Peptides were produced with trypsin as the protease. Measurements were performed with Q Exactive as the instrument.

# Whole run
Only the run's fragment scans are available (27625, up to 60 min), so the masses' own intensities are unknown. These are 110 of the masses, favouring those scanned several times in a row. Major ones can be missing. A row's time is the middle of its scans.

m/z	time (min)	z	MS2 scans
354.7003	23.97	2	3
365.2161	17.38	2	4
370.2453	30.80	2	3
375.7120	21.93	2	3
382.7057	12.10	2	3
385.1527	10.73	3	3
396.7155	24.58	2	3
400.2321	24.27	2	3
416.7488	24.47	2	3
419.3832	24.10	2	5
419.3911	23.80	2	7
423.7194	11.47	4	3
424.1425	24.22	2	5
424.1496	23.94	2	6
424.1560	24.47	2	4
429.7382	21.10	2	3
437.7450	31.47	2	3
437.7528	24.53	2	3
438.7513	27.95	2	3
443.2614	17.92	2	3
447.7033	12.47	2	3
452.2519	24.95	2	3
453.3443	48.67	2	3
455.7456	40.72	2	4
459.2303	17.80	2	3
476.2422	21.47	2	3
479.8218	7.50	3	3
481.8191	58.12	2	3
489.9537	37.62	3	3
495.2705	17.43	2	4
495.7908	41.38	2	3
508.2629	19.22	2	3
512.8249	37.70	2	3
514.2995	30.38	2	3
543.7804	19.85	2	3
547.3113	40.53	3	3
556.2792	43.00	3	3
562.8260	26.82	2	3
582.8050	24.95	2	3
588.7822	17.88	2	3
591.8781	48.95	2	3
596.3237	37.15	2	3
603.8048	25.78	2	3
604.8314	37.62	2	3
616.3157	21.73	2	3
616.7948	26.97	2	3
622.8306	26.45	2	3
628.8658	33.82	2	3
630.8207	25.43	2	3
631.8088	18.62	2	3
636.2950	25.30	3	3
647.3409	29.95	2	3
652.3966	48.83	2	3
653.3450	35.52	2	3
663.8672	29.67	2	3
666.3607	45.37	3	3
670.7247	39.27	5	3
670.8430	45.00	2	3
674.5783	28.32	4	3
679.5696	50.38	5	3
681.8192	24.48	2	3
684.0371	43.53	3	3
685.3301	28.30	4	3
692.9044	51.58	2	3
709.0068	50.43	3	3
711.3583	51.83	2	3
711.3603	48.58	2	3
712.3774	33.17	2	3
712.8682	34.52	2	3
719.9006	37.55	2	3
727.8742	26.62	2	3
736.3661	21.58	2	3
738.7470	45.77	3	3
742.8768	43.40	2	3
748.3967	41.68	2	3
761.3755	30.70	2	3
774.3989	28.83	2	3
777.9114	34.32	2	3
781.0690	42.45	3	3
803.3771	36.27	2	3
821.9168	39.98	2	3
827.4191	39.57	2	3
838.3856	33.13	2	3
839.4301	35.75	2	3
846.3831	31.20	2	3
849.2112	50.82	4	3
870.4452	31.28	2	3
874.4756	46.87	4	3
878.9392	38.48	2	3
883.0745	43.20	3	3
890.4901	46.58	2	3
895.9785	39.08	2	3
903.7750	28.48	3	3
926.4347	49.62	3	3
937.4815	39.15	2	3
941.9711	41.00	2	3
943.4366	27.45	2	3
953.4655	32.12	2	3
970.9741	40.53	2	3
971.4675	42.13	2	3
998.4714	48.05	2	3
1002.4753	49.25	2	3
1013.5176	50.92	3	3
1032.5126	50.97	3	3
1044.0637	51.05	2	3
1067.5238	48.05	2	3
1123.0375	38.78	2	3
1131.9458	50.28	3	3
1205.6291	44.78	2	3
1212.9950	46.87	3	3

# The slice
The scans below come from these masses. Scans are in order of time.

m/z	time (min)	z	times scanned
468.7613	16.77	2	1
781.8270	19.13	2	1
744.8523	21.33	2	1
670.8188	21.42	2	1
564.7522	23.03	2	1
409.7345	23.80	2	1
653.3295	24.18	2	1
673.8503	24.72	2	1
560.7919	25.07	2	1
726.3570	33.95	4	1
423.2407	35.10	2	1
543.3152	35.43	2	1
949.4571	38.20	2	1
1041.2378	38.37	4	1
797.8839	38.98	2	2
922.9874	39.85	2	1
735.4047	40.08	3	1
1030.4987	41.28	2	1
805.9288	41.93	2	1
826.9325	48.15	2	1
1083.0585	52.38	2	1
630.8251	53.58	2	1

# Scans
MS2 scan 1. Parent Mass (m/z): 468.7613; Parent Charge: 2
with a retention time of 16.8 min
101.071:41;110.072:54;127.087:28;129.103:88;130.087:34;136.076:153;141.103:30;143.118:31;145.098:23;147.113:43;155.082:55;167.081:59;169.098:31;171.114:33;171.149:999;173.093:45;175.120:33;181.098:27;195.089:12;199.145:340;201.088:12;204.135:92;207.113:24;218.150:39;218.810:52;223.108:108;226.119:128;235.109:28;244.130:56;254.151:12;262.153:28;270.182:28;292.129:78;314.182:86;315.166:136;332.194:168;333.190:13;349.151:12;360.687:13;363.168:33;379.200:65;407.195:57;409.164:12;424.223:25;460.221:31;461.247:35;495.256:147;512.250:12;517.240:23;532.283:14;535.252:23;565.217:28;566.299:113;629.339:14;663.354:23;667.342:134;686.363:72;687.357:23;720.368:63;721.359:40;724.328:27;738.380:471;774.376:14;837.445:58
Explained peaks: 171.149 a_2+; 738.380 y_7+; 199.145 b_2+; 332.194 y_3+; 136.076 imm. Y; 495.256 y_4+; 315.166 y_3-NH3+; 667.342 y_6+; 226.119 ATA-H2O internal; 566.299 y_5+; 204.135 y_2+; 129.103 y_1-H2O+; 314.182 y_3-H2O+; 292.129 YQ internal; 720.368 y_7-H2O+; 837.445 y_8+; 407.195 ATAY internal; 244.130 ATA internal; 155.082 AT-H2O internal; 173.093 AT internal; 147.113 y_1+; 101.071 imm. Q; 721.359 y_7-NH3+; 130.087 y_1-NH3+; 363.168 AYQ internal; 171.114 VA internal; 143.118 VA-CO internal; 235.109 AY internal; 270.182 b_3+; 207.113 AY-CO internal; 145.098 AT-CO internal; 360.687 y_7-H2O++; 349.151 YQG internal
Rank 1: VVATAYQGK
Reliability: 0.99

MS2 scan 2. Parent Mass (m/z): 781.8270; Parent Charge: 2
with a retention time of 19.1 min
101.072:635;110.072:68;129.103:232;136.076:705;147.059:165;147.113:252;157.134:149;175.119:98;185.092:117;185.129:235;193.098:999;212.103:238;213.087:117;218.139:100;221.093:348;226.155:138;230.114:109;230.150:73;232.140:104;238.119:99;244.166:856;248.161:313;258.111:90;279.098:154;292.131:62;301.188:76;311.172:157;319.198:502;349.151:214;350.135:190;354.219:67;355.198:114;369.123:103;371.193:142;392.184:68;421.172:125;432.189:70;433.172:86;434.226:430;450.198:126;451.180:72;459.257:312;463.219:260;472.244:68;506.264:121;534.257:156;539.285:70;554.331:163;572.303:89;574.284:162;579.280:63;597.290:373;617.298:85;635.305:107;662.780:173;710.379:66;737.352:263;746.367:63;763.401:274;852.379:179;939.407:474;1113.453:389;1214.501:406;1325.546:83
Explained peaks: 193.098 a_2+; 244.166 y_2+; 136.076 imm. Y; 101.072 imm. Q; 939.407 y_8+; 1214.501 y_10+; 1113.453 y_9+; 221.093 b_2+; 459.257 y_4+; 737.352 y_6+; 147.113 y_1+; 212.103 QT-H2O internal; 129.103 y_1-H2O+; 349.151 b_3+; 852.379 y_7+; 662.780 y_11-H2O++; 574.284 y_5+; 279.098 DY internal; 226.155 y_2-H2O+; 450.198 b_4+; 355.198 y_3-NH3+; 230.114 QT internal; 433.172 b_4-NH3+; 432.189 b_4-H2O+; 292.131 YQ internal
Rank 1: GYQTC[Propionamide]SDYDSQPK
Reliability: 0.99

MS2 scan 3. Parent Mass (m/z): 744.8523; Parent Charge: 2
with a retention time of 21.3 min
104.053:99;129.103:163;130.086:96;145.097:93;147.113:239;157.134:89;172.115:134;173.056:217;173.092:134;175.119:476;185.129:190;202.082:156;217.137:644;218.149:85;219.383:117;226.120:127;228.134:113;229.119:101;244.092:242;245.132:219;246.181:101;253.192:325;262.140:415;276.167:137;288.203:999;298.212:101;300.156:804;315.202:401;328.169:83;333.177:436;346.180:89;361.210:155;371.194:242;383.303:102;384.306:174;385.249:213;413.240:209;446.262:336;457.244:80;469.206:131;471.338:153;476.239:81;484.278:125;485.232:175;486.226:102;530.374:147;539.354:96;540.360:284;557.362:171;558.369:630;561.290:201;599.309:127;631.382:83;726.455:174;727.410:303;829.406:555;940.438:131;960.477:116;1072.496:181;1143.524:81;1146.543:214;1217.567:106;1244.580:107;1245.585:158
Explained peaks: 217.137 a_2+; 829.406 y_7+; 262.140 y_2+; 147.113 y_1+; 245.132 b_2+; 1072.496 y_9+; 129.103 y_1-H2O+; 1245.585 y_11+ 13C; 361.210 y_3+; 469.206 DQPQ internal; 940.438 y_8-NH3+; 1244.580 y_11+; 104.053 imm. M; 130.086 y_1-NH3+; 346.180 b_3+; 328.169 b_3-H2O+; 1143.524 y_10+; 476.239 y_4+
Rank 1: MLTADQPQQDVDK
Reliability: 0.99

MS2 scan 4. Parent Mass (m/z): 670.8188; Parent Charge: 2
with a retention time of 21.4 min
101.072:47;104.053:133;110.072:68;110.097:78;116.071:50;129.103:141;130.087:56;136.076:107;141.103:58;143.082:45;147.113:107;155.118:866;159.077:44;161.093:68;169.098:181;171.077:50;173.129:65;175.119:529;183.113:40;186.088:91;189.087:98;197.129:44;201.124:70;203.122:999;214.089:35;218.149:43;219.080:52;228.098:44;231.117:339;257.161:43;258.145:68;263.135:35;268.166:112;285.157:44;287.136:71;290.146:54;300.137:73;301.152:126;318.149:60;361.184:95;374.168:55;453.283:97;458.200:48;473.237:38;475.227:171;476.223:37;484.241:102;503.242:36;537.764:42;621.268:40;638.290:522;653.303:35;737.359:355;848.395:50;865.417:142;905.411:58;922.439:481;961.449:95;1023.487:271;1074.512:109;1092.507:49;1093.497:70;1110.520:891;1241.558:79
Explained peaks: 203.122 a_2+; 1110.520 y_10+; 175.119 y_1+; 638.290 y_5+; 922.439 y_8+; 737.359 y_6+; 231.117 b_2+; 1023.487 y_9+; 475.227 y_4+; 865.417 y_7+; 104.053 imm. M; 136.076 imm. Y; 189.087 ST internal; 361.184 y_3+; 186.088 GQ internal; 1241.558 y_11+; 300.137 b_3-H2O+; 287.136 TGQ internal; 1093.497 y_10-NH3+; 161.093 ST-CO internal; 318.149 b_3+; 905.411 y_8-NH3+; 374.168 STGQ internal; 290.146 y_2+; 219.080 MS internal; 848.395 b_8-H2O+; 171.077 ST-H2O internal; 1092.507 y_10-H2O+; 101.072 imm. Q; 159.077 TG internal; 285.157 GQV internal; 621.268 y_5-NH3+; 476.223 b_5+; 503.242 y_9-H2O++
Rank 1: VMSTGQVYNADR
Reliability: 0.99

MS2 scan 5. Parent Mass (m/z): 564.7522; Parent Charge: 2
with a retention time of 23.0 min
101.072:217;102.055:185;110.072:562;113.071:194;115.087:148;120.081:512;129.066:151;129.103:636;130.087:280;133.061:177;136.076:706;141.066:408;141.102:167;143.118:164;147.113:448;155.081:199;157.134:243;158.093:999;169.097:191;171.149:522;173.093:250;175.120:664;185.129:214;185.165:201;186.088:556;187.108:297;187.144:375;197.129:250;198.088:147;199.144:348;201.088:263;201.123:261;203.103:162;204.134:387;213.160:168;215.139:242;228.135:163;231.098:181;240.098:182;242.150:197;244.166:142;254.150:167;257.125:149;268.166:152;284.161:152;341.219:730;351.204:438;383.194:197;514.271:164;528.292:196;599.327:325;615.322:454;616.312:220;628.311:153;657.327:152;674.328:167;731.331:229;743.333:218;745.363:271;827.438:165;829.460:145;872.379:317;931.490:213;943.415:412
Explained peaks: 158.093 a_2+; 136.076 imm. Y; 129.103 y_1-H2O+; 186.088 b_2+; 120.081 imm. F; 147.113 y_1+; 351.204 y_3+; 943.415 y_8+; 204.134 y_2+; 872.379 y_7+; 187.108 y_2-NH3+; 130.087 y_1-NH3+; 743.333 y_6+; 102.055 imm. E; 240.098 b_3-NH3+; 514.271 y_4+; 628.311 y_5+; 257.125 b_3+
Rank 1: NAAEDNYFGK
Reliability: 0.99

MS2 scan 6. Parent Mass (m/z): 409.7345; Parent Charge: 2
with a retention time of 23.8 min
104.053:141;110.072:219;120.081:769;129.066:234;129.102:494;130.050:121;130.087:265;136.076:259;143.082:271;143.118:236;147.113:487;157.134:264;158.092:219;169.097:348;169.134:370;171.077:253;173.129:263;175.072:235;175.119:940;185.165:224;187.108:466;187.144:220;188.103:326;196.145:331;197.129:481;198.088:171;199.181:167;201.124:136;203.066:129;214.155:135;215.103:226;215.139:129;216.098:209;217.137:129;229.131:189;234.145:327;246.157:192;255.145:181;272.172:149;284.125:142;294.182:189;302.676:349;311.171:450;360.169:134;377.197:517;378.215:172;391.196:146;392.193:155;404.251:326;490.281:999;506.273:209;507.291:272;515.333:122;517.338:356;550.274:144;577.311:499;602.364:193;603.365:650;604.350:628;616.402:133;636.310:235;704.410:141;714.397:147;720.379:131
Explained peaks: 490.281 y_4+; 175.119 y_1+; 603.365 y_5+; 377.197 y_3+; 311.171 b_3-H2O+; 188.103 a_2+; 158.092 y_1-NH3+; 216.098 b_2+; 246.157 y_2+; 229.131 y_2-NH3+; 198.088 b_2-H2O+; 704.410 y_6+; 104.053 imm. M; 360.169 y_3-NH3+
Rank 1: NTLLMAR
Reliability: 0.90

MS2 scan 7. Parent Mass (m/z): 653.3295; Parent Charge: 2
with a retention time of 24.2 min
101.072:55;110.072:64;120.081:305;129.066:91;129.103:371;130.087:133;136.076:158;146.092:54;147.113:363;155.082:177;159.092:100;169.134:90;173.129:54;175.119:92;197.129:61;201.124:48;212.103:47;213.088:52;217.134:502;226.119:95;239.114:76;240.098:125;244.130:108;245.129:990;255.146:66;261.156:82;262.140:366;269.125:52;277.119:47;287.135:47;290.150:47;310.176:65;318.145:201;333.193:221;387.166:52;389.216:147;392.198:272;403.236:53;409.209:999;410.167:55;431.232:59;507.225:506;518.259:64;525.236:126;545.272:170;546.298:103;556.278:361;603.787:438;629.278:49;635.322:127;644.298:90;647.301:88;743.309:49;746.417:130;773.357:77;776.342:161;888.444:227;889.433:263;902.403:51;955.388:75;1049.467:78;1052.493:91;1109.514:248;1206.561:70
Explained peaks: 746.417 y_7+; 546.298 y_5+; 175.119 y_1+; 101.072 imm. Q; 201.124 a_2+
Rank 1: IDDSQSLSGNLR at M+1
Reliability: 0.45
Competing matches: IGM[Oxidation]IYYRMNK at M+1 (confidence 0.15)
The evidence is split between these peptides.

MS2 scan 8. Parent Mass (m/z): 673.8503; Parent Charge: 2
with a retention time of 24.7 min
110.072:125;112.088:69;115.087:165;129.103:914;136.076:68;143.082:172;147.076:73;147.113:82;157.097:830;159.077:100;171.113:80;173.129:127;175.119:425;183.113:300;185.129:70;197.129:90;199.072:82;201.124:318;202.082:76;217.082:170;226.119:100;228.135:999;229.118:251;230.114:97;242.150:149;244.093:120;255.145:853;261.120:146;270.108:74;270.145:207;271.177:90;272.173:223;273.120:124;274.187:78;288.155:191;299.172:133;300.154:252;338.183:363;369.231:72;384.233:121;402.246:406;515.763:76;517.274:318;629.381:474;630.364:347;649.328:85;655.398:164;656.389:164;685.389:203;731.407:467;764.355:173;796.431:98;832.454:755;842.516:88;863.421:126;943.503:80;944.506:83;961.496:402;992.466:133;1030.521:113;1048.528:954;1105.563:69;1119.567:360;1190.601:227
Explained peaks: 228.135 b_3+; 1048.528 y_9+; 129.103 a_2+; 157.097 b_2+; 832.454 y_7+; 731.407 y_6+; 175.119 y_1+; 402.246 y_3+; 961.496 y_8+; 1119.567 y_10+; 630.364 y_5+; 201.124 LD-CO internal; 517.274 y_4+; 229.118 LD internal; 1190.601 y_11+; 143.082 AA internal; 217.082 SE internal; 115.087 AA-CO internal; 242.150 VAA internal; 299.172 b_4+; 384.233 y_3-H2O+; 244.093 DQ internal; 1030.521 y_9-H2O+; 159.077 AS internal; 230.114 AAS internal; 271.177 a_4+; 199.072 SE-H2O internal; 171.113 VA internal; 274.187 y_2+; 515.763 y_9-H2O++; 112.088 imm. R-NH3
Rank 1: GVAASETTLDQVR
Reliability: 0.99

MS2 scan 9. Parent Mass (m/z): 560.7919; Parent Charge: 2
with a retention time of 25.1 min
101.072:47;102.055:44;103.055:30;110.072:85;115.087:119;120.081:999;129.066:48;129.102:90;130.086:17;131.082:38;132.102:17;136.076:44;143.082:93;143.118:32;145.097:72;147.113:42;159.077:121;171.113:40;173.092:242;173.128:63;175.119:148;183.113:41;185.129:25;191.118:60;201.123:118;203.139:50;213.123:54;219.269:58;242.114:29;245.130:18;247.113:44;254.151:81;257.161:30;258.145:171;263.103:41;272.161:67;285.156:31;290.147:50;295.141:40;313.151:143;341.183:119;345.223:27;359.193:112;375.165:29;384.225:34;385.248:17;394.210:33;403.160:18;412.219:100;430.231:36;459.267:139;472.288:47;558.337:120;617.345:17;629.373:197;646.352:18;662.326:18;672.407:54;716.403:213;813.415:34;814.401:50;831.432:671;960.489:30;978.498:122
Explained peaks: 120.081 imm. F; 831.432 y_8+; 716.403 y_7+; 629.373 y_6+; 258.145 SAV internal; 175.119 y_1+; 459.267 y_4+; 978.498 y_9+; 159.077 SA internal; 558.337 y_5+; 115.087 a_2+; 143.082 b_2+; 814.401 y_8-NH3+; 290.147 b_3+; 263.103 FN[Deamidated] internal; 171.113 AV internal; 131.082 SA-CO internal; 384.225 VNAV internal; 813.415 y_8-H2O+; 143.118 AV-CO internal; 285.156 AVN internal; 257.161 y_2-NH3+; 960.489 y_9-H2O+; 345.223 y_3+
Rank 1: AAFN[Deamidated]SAVNAVR
Reliability: 0.99

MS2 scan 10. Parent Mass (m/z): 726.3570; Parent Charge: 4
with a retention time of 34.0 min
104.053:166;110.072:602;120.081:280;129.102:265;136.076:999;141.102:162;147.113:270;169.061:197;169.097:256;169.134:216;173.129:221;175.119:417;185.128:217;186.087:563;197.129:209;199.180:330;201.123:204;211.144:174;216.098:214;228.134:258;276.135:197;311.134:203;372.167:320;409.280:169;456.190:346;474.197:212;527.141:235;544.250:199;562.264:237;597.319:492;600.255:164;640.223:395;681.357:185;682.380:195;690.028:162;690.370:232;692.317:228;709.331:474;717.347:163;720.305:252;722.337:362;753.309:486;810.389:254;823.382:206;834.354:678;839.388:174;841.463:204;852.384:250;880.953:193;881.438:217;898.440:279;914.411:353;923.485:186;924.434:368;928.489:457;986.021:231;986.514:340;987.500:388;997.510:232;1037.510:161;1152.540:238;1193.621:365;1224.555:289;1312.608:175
Explained peaks: 136.076 imm. Y; 834.354 b_8+; 110.072 imm. H; 186.087 AGG internal; 914.411 y_8+; 986.514 y_18++; 372.167 b_3+; 147.113 y_1+; 129.102 y_1-H2O+; 720.305 b_7+; 562.264 b_11-H2O++; 692.317 a_7+; 881.438 b_17++; 823.382 y_15-NH3++; 409.280 PIVV internal
Rank 1: YAHAGGYNPPIVVIHGN[Deamidated]QVSDLSDSYK
Reliability: 0.20
Competing matches: YAHAGGYN[Deamidated]PPIVVIHGNQVSDLSDSYK (confidence 0.05); YAHAGGYNPPIVVIHGNQVSDLSDSYK at M+1 (confidence 0.05); YAHAGGYNPPIVVIHGNQ[Deamidated]VSDLSDSYK (confidence 0.05)

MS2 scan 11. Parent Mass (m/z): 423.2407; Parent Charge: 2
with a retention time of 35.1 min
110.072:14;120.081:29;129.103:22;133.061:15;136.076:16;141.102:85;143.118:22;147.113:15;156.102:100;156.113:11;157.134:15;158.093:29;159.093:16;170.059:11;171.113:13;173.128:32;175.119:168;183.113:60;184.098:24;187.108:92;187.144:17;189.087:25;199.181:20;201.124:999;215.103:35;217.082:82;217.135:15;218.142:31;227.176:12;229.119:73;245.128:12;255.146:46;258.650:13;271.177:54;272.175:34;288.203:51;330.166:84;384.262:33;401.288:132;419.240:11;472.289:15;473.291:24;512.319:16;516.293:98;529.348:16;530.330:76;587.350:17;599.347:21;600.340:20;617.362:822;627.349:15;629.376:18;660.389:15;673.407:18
Explained peaks: 201.124 a_2+; 617.362 y_5+; 175.119 y_1+; 401.288 y_3+; 330.166 ISE internal; 217.082 SE internal; 530.330 y_4+; 229.119 b_2+; 271.177 y_2-NH3+; 288.203 y_2+; 384.262 y_3-NH3+; 158.093 y_1-NH3+; 189.087 SE-CO internal; 599.347 y_5-H2O+; 199.181 LI-CO internal; 600.340 y_5-NH3+; 512.319 y_4-H2O+; 227.176 LI internal
Rank 1: DISELIR
Reliability: 0.90
Competing matches: DLSEIIR (confidence 0.05)
Mass alone cannot separate the I and L versions.

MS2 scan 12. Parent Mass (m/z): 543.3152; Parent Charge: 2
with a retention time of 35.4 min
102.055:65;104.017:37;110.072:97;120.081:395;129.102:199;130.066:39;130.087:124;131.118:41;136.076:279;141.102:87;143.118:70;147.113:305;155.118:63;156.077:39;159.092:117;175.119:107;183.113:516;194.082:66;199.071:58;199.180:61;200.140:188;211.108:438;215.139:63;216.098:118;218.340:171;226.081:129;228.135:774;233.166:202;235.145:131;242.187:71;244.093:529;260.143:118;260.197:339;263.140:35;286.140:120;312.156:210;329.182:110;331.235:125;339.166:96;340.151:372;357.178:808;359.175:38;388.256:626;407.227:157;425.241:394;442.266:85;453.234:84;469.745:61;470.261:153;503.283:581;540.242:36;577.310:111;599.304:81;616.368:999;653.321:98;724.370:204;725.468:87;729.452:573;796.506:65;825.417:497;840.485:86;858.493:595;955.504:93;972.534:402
Explained peaks: 616.368 y_6+; 357.178 b_3+; 228.135 b_2+; 388.256 y_4+; 858.493 y_8+; 503.283 y_5+; 729.452 y_7+; 244.093 NE internal; 211.108 b_2-NH3+; 972.534 y_9+; 340.151 b_3-NH3+; 260.197 y_2+; 147.113 y_1+; 129.102 y_1-H2O+; 200.140 a_2+; 470.261 b_4+; 226.081 NE-H2O internal; 331.235 y_3+; 130.087 y_1-NH3+; 286.140 LDG internal; 216.098 NE-CO internal; 329.182 a_3+; 339.166 b_3-H2O+; 955.504 y_9-NH3+; 840.485 y_8-H2O+; 442.266 a_4+; 453.234 b_4-NH3+; 242.187 y_2-H2O+; 102.055 imm. E
Rank 1: LNELLDGALK
Reliability: 0.99

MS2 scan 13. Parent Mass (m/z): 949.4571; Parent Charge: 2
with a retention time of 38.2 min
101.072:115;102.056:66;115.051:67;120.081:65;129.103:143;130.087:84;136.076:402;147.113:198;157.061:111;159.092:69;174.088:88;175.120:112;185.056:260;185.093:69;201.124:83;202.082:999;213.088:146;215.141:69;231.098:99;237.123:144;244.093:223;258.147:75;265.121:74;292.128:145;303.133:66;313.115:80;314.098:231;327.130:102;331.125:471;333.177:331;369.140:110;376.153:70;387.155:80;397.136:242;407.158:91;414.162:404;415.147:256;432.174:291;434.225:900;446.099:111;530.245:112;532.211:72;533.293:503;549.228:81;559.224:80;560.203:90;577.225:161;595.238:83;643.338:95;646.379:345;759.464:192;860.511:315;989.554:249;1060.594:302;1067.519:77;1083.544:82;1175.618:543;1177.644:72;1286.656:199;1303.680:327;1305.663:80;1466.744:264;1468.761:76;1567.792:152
Explained peaks: 202.082 b_2+; 434.225 y_4+; 1175.618 y_11+; 533.293 y_5+; 331.125 b_3+; 414.162 b_4-H2O+; 136.076 imm. Y; 646.379 y_6+; 333.177 y_3+; 1303.680 y_12+; 860.511 y_8+; 1060.594 y_10+; 432.174 b_4+; 1466.744 y_13+; 185.056 b_2-NH3+; 415.147 b_4-NH3+; 989.554 y_9+; 314.098 b_3-NH3+; 244.093 NE internal; 1286.656 y_12-NH3+; 147.113 y_1+; 759.464 y_7+; 577.225 b_5-H2O+; 1567.792 y_14+; 213.088 ET-H2O internal; 292.128 YQ internal; 237.123 TY-CO internal; 129.103 y_1-H2O+; 101.072 imm. Q; 231.098 ET internal; 643.338 y_12-H2O++; 407.158 YQD internal; 174.088 a_2+; 130.087 y_1-NH3+; 595.238 b_5+; 201.124 VT internal; 313.115 b_3-H2O+; 258.147 y_2-H2O+; 265.121 TY internal; 215.141 TL internal; 102.056 imm. E; 303.133 a_3+
Rank 1: SNETYQDAETLLVTGEK
Reliability: 0.99

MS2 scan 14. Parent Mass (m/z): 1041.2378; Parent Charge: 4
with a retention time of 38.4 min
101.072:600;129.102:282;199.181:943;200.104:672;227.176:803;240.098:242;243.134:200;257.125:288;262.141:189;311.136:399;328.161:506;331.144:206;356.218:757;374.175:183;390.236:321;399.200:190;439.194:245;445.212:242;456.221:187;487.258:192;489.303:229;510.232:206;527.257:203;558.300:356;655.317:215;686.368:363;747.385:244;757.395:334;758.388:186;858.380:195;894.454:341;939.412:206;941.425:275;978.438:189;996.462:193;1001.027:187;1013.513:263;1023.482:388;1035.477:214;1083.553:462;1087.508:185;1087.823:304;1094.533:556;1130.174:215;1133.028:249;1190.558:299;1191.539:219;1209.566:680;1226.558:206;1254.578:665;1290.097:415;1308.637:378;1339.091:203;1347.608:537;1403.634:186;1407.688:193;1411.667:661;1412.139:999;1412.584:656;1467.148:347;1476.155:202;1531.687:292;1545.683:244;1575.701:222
Explained peaks: 199.181 a_2+; 227.176 b_2+; 356.218 b_3+; 1209.566 y_10+; 200.104 AQ internal; 1254.578 y_23++; 101.072 imm. Q; 1094.533 y_9+; 1347.608 y_25++; 328.161 QAQ internal; 1290.097 y_24++; 1308.637 y_11+; 686.368 b_6+; 558.300 b_5+; 1467.148 y_28-NH3++; 894.454 y_7+; 757.395 b_7+; 390.236 y_3+; 1190.558 y_21++; 257.125 QQ internal; 129.102 y_1-H2O+; 941.425 y_27+++; 1013.513 b_9+; 1133.028 y_20++; 747.385 y_6+; 445.212 LEMA internal; 489.303 y_4+; 1191.539 y_10-H2O+; 331.144 MAQ internal; 1339.091 y_25-NH3++; 243.134 LE internal; 1407.688 y_12+; 487.258 b_4+; 399.200 AQAQ internal; 262.141 y_2+; 456.221 QAQQ internal; 374.175 LEM internal
Rank 1: LLEMAQAQQAQQGADAGADNAAQKDDDVVDAEFEEVKDK
Reliability: 0.99

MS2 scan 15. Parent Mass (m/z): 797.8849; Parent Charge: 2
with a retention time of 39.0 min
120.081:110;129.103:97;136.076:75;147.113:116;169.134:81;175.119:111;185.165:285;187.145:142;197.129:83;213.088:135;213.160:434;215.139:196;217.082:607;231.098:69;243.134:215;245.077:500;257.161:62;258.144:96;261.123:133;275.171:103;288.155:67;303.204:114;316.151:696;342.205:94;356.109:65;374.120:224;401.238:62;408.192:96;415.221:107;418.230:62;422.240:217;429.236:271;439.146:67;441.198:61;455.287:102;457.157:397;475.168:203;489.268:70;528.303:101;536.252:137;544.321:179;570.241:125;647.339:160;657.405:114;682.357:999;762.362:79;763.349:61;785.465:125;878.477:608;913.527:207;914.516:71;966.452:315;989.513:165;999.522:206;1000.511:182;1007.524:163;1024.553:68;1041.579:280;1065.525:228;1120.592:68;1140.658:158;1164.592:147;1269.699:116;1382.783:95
Explained peaks: 682.357 y_5+; 878.477 y_7+; 217.082 a_2+; 245.077 b_2+; 457.157 b_4-H2O+; 374.120 b_3+; 422.240 y_3+; 243.134 LE internal; 475.168 b_4+; 215.139 TL internal; 989.513 y_8-H2O+; 1007.524 y_8+; 187.145 TL-CO internal; 536.252 PYFQ internal; 213.088 ET-H2O internal; 261.123 PY internal; 570.241 b_5-H2O+; 147.113 y_1+; 120.081 imm. F; 275.171 y_2+; 129.103 y_1-H2O+; 258.144 y_2-NH3+; 408.192 PYF internal; 197.129 PV internal; 169.134 PV-CO internal; 136.076 imm. Y; 231.098 ET internal; 356.109 b_3-H2O+; 257.161 y_2-H2O+
Rank 1: DEETLEPVPYFQK
Reliability: 0.99
Apparently also in the isolation window: TDVIVVGFDGTADGVK, charge 2, m/z 796.92; its peaks: 303.204 y_3+; 316.151 b_3+; 418.230 y_4+; 429.236 b_4+; 489.268 y_5+; 528.303 b_5+; 647.339 y_7+; 762.362 y_8+; 966.452 y_10+; 1065.525 y_11+; 1164.592 y_12+

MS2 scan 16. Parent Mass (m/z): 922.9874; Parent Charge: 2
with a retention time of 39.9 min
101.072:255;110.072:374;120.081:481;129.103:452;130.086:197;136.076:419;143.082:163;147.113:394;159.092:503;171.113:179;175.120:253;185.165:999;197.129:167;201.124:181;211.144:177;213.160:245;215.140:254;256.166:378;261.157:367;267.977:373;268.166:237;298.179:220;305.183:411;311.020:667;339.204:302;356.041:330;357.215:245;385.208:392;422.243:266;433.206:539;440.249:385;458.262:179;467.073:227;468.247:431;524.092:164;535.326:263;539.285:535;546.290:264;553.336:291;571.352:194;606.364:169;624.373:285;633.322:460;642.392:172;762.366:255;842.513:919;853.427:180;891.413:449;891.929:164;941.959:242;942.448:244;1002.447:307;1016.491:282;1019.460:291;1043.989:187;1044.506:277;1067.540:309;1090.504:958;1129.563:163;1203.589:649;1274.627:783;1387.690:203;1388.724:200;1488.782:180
Explained peaks: 1090.504 y_10+; 1274.627 y_12+; 1203.589 y_11+; 433.206 y_4+; 633.322 y_6+; 129.103 y_1-H2O+; 891.413 y_8+; 147.113 y_1+; 440.249 b_5-H2O+; 256.166 b_3+; 261.157 y_2+; 1002.447 y_9-NH3+; 339.204 b_4-H2O+; 553.336 b_6-H2O+; 1019.460 y_9+; 624.373 b_7-H2O+; 546.290 y_5+; 762.366 y_7+; 101.072 imm. Q; 215.140 LT internal; 357.215 b_4+; 130.086 y_1-NH3+; 571.352 b_6+; 201.124 SL internal; 458.262 b_5+; 171.113 LG internal; 197.129 LT-H2O internal; 143.082 b_2+
Rank 1: AALTTLALAQEESLGDNK
Reliability: 0.99

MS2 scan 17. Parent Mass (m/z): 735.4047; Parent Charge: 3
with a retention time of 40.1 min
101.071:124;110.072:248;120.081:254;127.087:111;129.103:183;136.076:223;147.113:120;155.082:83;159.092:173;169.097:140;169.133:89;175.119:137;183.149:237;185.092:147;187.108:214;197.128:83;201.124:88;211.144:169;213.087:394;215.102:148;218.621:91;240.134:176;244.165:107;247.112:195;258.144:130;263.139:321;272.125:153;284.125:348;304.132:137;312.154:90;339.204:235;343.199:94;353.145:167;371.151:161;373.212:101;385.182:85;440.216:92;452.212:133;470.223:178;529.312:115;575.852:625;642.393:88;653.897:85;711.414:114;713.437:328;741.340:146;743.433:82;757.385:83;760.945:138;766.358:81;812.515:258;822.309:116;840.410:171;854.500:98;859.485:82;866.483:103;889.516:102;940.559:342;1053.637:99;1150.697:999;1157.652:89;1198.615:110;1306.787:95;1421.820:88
Explained peaks: 1150.697 y_10+; 575.852 y_10++; 284.125 PDA internal; 940.559 y_8+; 713.437 y_6+; 339.204 PIQ internal; 187.108 y_3++; 129.103 y_1-H2O+; 470.223 PDASV internal; 272.125 VDG internal; 215.102 b_2+; 760.945 y_14++; 258.144 y_2-H2O+; 101.071 imm. Q; 147.113 y_1+; 529.312 y_4+; 711.414 y_13++; 889.516 y_17++; 373.212 y_3+; 1053.637 y_9+; 1306.787 y_12+; 312.154 b_3+; 1421.820 y_13+; 642.393 y_5+; 653.897 y_12++
Rank 1: VDPDASVVDGVPIQVALRPEK
Reliability: 0.99

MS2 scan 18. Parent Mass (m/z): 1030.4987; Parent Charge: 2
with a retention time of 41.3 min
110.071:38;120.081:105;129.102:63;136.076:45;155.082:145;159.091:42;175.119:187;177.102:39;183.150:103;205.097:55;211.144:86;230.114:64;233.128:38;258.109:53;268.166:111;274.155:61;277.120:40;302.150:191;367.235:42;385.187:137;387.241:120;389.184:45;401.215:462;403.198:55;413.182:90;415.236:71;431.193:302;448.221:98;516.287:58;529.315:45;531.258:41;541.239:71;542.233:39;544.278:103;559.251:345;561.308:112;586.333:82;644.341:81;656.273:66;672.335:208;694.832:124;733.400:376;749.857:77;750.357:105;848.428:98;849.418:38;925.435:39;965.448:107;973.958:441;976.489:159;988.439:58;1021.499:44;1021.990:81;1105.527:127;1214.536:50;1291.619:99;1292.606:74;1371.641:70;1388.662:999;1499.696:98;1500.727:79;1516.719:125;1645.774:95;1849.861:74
Explained peaks: 1388.662 y_11+; 401.215 y_3+; 973.958 y_16++; 733.400 y_6+; 559.251 PGFEQ internal; 431.193 PGFE internal; 672.335 b_6+; 302.150 PGF internal; 175.119 y_1+; 976.489 y_8+; 155.082 PG internal; 1105.527 y_9+; 1516.719 y_12+; 694.832 y_11++; 387.241 a_4+; 268.166 b_3+; 965.448 y_16-NH3++; 120.081 imm. F; 750.357 y_12-NH3++; 544.278 b_5+; 183.150 a_2+; 1291.619 y_10+; 848.428 y_7+; 1499.696 y_12-NH3+; 448.221 DFGK internal; 1645.774 y_13+; 413.182 PWE internal; 211.144 b_2+; 586.333 y_5+; 1021.990 p-NH3++; 644.341 a_6+; 749.857 y_12-H2O++; 1849.861 y_15+; 415.236 b_4+; 541.239 EQPW internal; 1371.641 y_11-NH3+; 656.273 PWEQD internal; 230.114 EQ-CO internal; 516.287 a_5+; 205.097 GF internal; 258.109 EQ internal; 529.315 y_4+; 1021.499 p-H2O++; 159.091 imm. W; 277.120 FE internal; 925.435 y_15++; 177.102 GF-CO internal
Rank 1: IPGFEQPWEQDFGKPER
Reliability: 0.99

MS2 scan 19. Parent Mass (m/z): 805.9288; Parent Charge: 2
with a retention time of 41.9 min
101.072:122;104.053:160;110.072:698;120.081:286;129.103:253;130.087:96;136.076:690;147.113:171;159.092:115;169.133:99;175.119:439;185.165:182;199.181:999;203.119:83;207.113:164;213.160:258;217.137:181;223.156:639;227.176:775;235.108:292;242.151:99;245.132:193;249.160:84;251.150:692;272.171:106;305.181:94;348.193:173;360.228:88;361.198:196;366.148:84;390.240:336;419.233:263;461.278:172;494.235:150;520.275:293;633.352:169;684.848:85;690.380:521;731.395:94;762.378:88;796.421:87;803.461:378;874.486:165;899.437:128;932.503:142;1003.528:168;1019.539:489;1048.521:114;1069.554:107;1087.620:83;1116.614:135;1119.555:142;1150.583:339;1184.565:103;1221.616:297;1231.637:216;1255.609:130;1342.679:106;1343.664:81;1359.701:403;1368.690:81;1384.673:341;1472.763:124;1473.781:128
Explained peaks: 199.181 a_2+; 227.176 b_2+; 136.076 imm. Y; 690.380 y_7+; 1019.539 y_10+; 803.461 y_8+; 1384.673 y_13+; 1150.583 y_11+; 390.240 b_3+; 1221.616 y_12+; 520.275 y_5+; 235.108 YA internal; 129.103 y_1-H2O+; 348.193 IYA internal; 461.278 b_4+; 147.113 y_1+; 633.352 y_6+; 207.113 YA-CO internal; 104.053 imm. M; 932.503 y_9+; 130.087 y_1-NH3+; 305.181 y_3+; 366.148 YAM internal
Rank 1: IIYAMSELGLTNSAK
Reliability: 0.99

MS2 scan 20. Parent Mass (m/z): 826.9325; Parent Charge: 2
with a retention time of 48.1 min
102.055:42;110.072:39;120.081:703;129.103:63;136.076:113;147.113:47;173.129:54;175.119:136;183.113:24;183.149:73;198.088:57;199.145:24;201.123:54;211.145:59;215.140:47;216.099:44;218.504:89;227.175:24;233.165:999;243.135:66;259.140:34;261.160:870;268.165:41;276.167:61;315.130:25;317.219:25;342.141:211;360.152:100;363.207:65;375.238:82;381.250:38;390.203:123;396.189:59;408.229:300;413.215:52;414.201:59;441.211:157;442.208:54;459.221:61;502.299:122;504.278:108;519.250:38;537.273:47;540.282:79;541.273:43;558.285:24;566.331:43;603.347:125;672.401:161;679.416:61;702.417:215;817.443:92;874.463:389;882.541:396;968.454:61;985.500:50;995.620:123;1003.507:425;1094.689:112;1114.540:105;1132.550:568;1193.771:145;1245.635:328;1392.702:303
Explained peaks: 233.165 a_2+; 261.160 b_2+; 120.081 imm. F; 1132.550 y_10+; 1003.507 y_9+; 874.463 y_8+; 1245.635 y_11+; 1392.702 y_12+; 408.229 b_3+; 702.417 y_6+; 175.119 y_1+; 603.347 y_5+; 390.203 FLE internal; 504.278 y_4+; 1114.540 y_10-H2O+; 817.443 y_7+; 375.238 y_3+; 243.135 LE internal; 276.167 y_2+; 201.123 VT internal; 173.129 VT-CO internal; 985.500 y_9-H2O+; 215.140 LE-CO internal; 102.055 imm. E; 259.140 y_2-NH3+; 183.113 VT-H2O internal; 199.145 VV internal
Rank 1: FIFLEEGDVVEVTR
Reliability: 0.99
Apparently also in the isolation window: GSNTVVVLPIGIGQLGK, charge 2, m/z 826.49; its peaks: 147.113 y_1+; 317.219 y_3+; 360.152 b_4+; 459.221 b_5+; 502.299 y_5+; 558.285 b_6+; 672.401 y_7+; 882.541 y_9+; 995.620 y_10+; 1094.689 y_11+; 1193.771 y_12+

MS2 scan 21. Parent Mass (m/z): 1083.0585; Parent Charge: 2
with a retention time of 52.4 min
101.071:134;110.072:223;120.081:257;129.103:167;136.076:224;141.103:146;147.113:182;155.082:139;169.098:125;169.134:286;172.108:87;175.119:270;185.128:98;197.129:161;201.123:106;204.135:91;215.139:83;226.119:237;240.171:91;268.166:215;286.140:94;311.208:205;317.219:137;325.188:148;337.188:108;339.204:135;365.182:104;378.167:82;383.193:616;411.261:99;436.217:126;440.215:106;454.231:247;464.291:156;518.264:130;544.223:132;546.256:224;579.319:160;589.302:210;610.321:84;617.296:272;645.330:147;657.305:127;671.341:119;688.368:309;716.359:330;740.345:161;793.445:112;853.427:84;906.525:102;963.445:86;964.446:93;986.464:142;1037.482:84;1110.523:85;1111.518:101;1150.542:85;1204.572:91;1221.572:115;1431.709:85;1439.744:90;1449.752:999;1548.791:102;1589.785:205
Explained peaks: 1449.752 y_13+; 383.193 PGLD internal; 716.359 b_7+; 688.368 a_7+; 617.296 b_6+; 120.081 imm. F; 454.231 b_5+; 226.119 b_3+; 546.256 PGLDY internal; 136.076 imm. Y; 268.166 PGL internal; 589.302 a_6+; 311.208 a_4+; 147.113 y_1+; 129.103 y_1-H2O+; 579.319 y_5+; 464.291 y_4+; 645.330 PGLDYV internal; 141.103 a_2+; 317.219 y_3+; 339.204 b_4+; 544.223 PTETD internal; 436.217 b_5-H2O+; 169.098 b_2+; 793.445 y_7+; 906.525 y_8+; 286.140 GLD internal; 378.167 DYV internal
Rank 1: APGLDYVPTETDLTIDFAVK
Reliability: 0.99

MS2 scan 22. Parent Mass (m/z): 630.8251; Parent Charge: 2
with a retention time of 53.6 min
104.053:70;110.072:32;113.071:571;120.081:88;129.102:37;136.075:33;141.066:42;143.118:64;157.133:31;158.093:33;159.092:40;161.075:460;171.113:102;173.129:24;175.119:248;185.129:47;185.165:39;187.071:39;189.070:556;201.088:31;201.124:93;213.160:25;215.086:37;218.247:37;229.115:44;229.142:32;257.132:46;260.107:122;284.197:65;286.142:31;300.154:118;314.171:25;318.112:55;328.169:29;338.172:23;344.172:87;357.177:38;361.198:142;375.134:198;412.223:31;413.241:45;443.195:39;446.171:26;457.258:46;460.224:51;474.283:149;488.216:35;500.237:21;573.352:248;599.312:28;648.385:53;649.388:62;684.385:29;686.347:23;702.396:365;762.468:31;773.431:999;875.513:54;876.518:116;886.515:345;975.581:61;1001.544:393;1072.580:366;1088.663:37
Explained peaks: 773.431 y_6+; 189.070 b_2+; 161.075 a_2+; 1001.544 y_8+; 1072.580 y_9+; 702.396 y_5+; 886.515 y_7+; 175.119 y_1+; 573.352 y_4+; 375.134 b_4+; 474.283 y_3+; 361.198 y_2+; 260.107 b_3+; 300.154 ADI internal; 344.172 y_2-NH3+; 104.053 imm. M; 318.112 MAD internal; 460.224 a_5+; 185.129 IA internal; 457.258 y_3-NH3+; 413.241 IAEV internal; 159.092 imm. W; 185.165 VL-CO internal; 187.071 AD internal; 488.216 b_5+; 158.093 y_1-NH3+; 201.088 AE internal; 157.133 IA-CO internal; 684.385 y_5-H2O+; 213.160 VL internal; 314.171 IAE internal
Rank 1: GMADIAEVLWR
Reliability: 0.99

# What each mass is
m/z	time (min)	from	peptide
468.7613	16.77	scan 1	VVATAYQGK
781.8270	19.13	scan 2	GYQTC[Propionamide]SDYDSQPK
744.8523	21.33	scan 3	MLTADQPQQDVDK
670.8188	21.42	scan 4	VMSTGQVYNADR
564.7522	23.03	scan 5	NAAEDNYFGK
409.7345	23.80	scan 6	NTLLMAR
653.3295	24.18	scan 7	IDDSQSLSGNLR at M+1 (only a guess)
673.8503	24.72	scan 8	GVAASETTLDQVR
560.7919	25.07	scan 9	AAFN[Deamidated]SAVNAVR
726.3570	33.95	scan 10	YAHAGGYNPPIVVIHGN[Deamidated]QVSDLSDSYK (only a guess)
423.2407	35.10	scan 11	DISELIR
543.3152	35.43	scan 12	LNELLDGALK
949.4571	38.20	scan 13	SNETYQDAETLLVTGEK
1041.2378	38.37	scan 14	LLEMAQAQQAQQGADAGADNAAQKDDDVVDAEFEEVKDK
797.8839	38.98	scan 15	DEETLEPVPYFQK
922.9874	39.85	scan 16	AALTTLALAQEESLGDNK
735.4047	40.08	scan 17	VDPDASVVDGVPIQVALRPEK
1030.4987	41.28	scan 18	IPGFEQPWEQDFGKPER
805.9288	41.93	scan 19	IIYAMSELGLTNSAK
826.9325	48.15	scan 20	FIFLEEGDVVEVTR
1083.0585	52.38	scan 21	APGLDYVPTETDLTIDFAVK
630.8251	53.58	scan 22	GMADIAEVLWR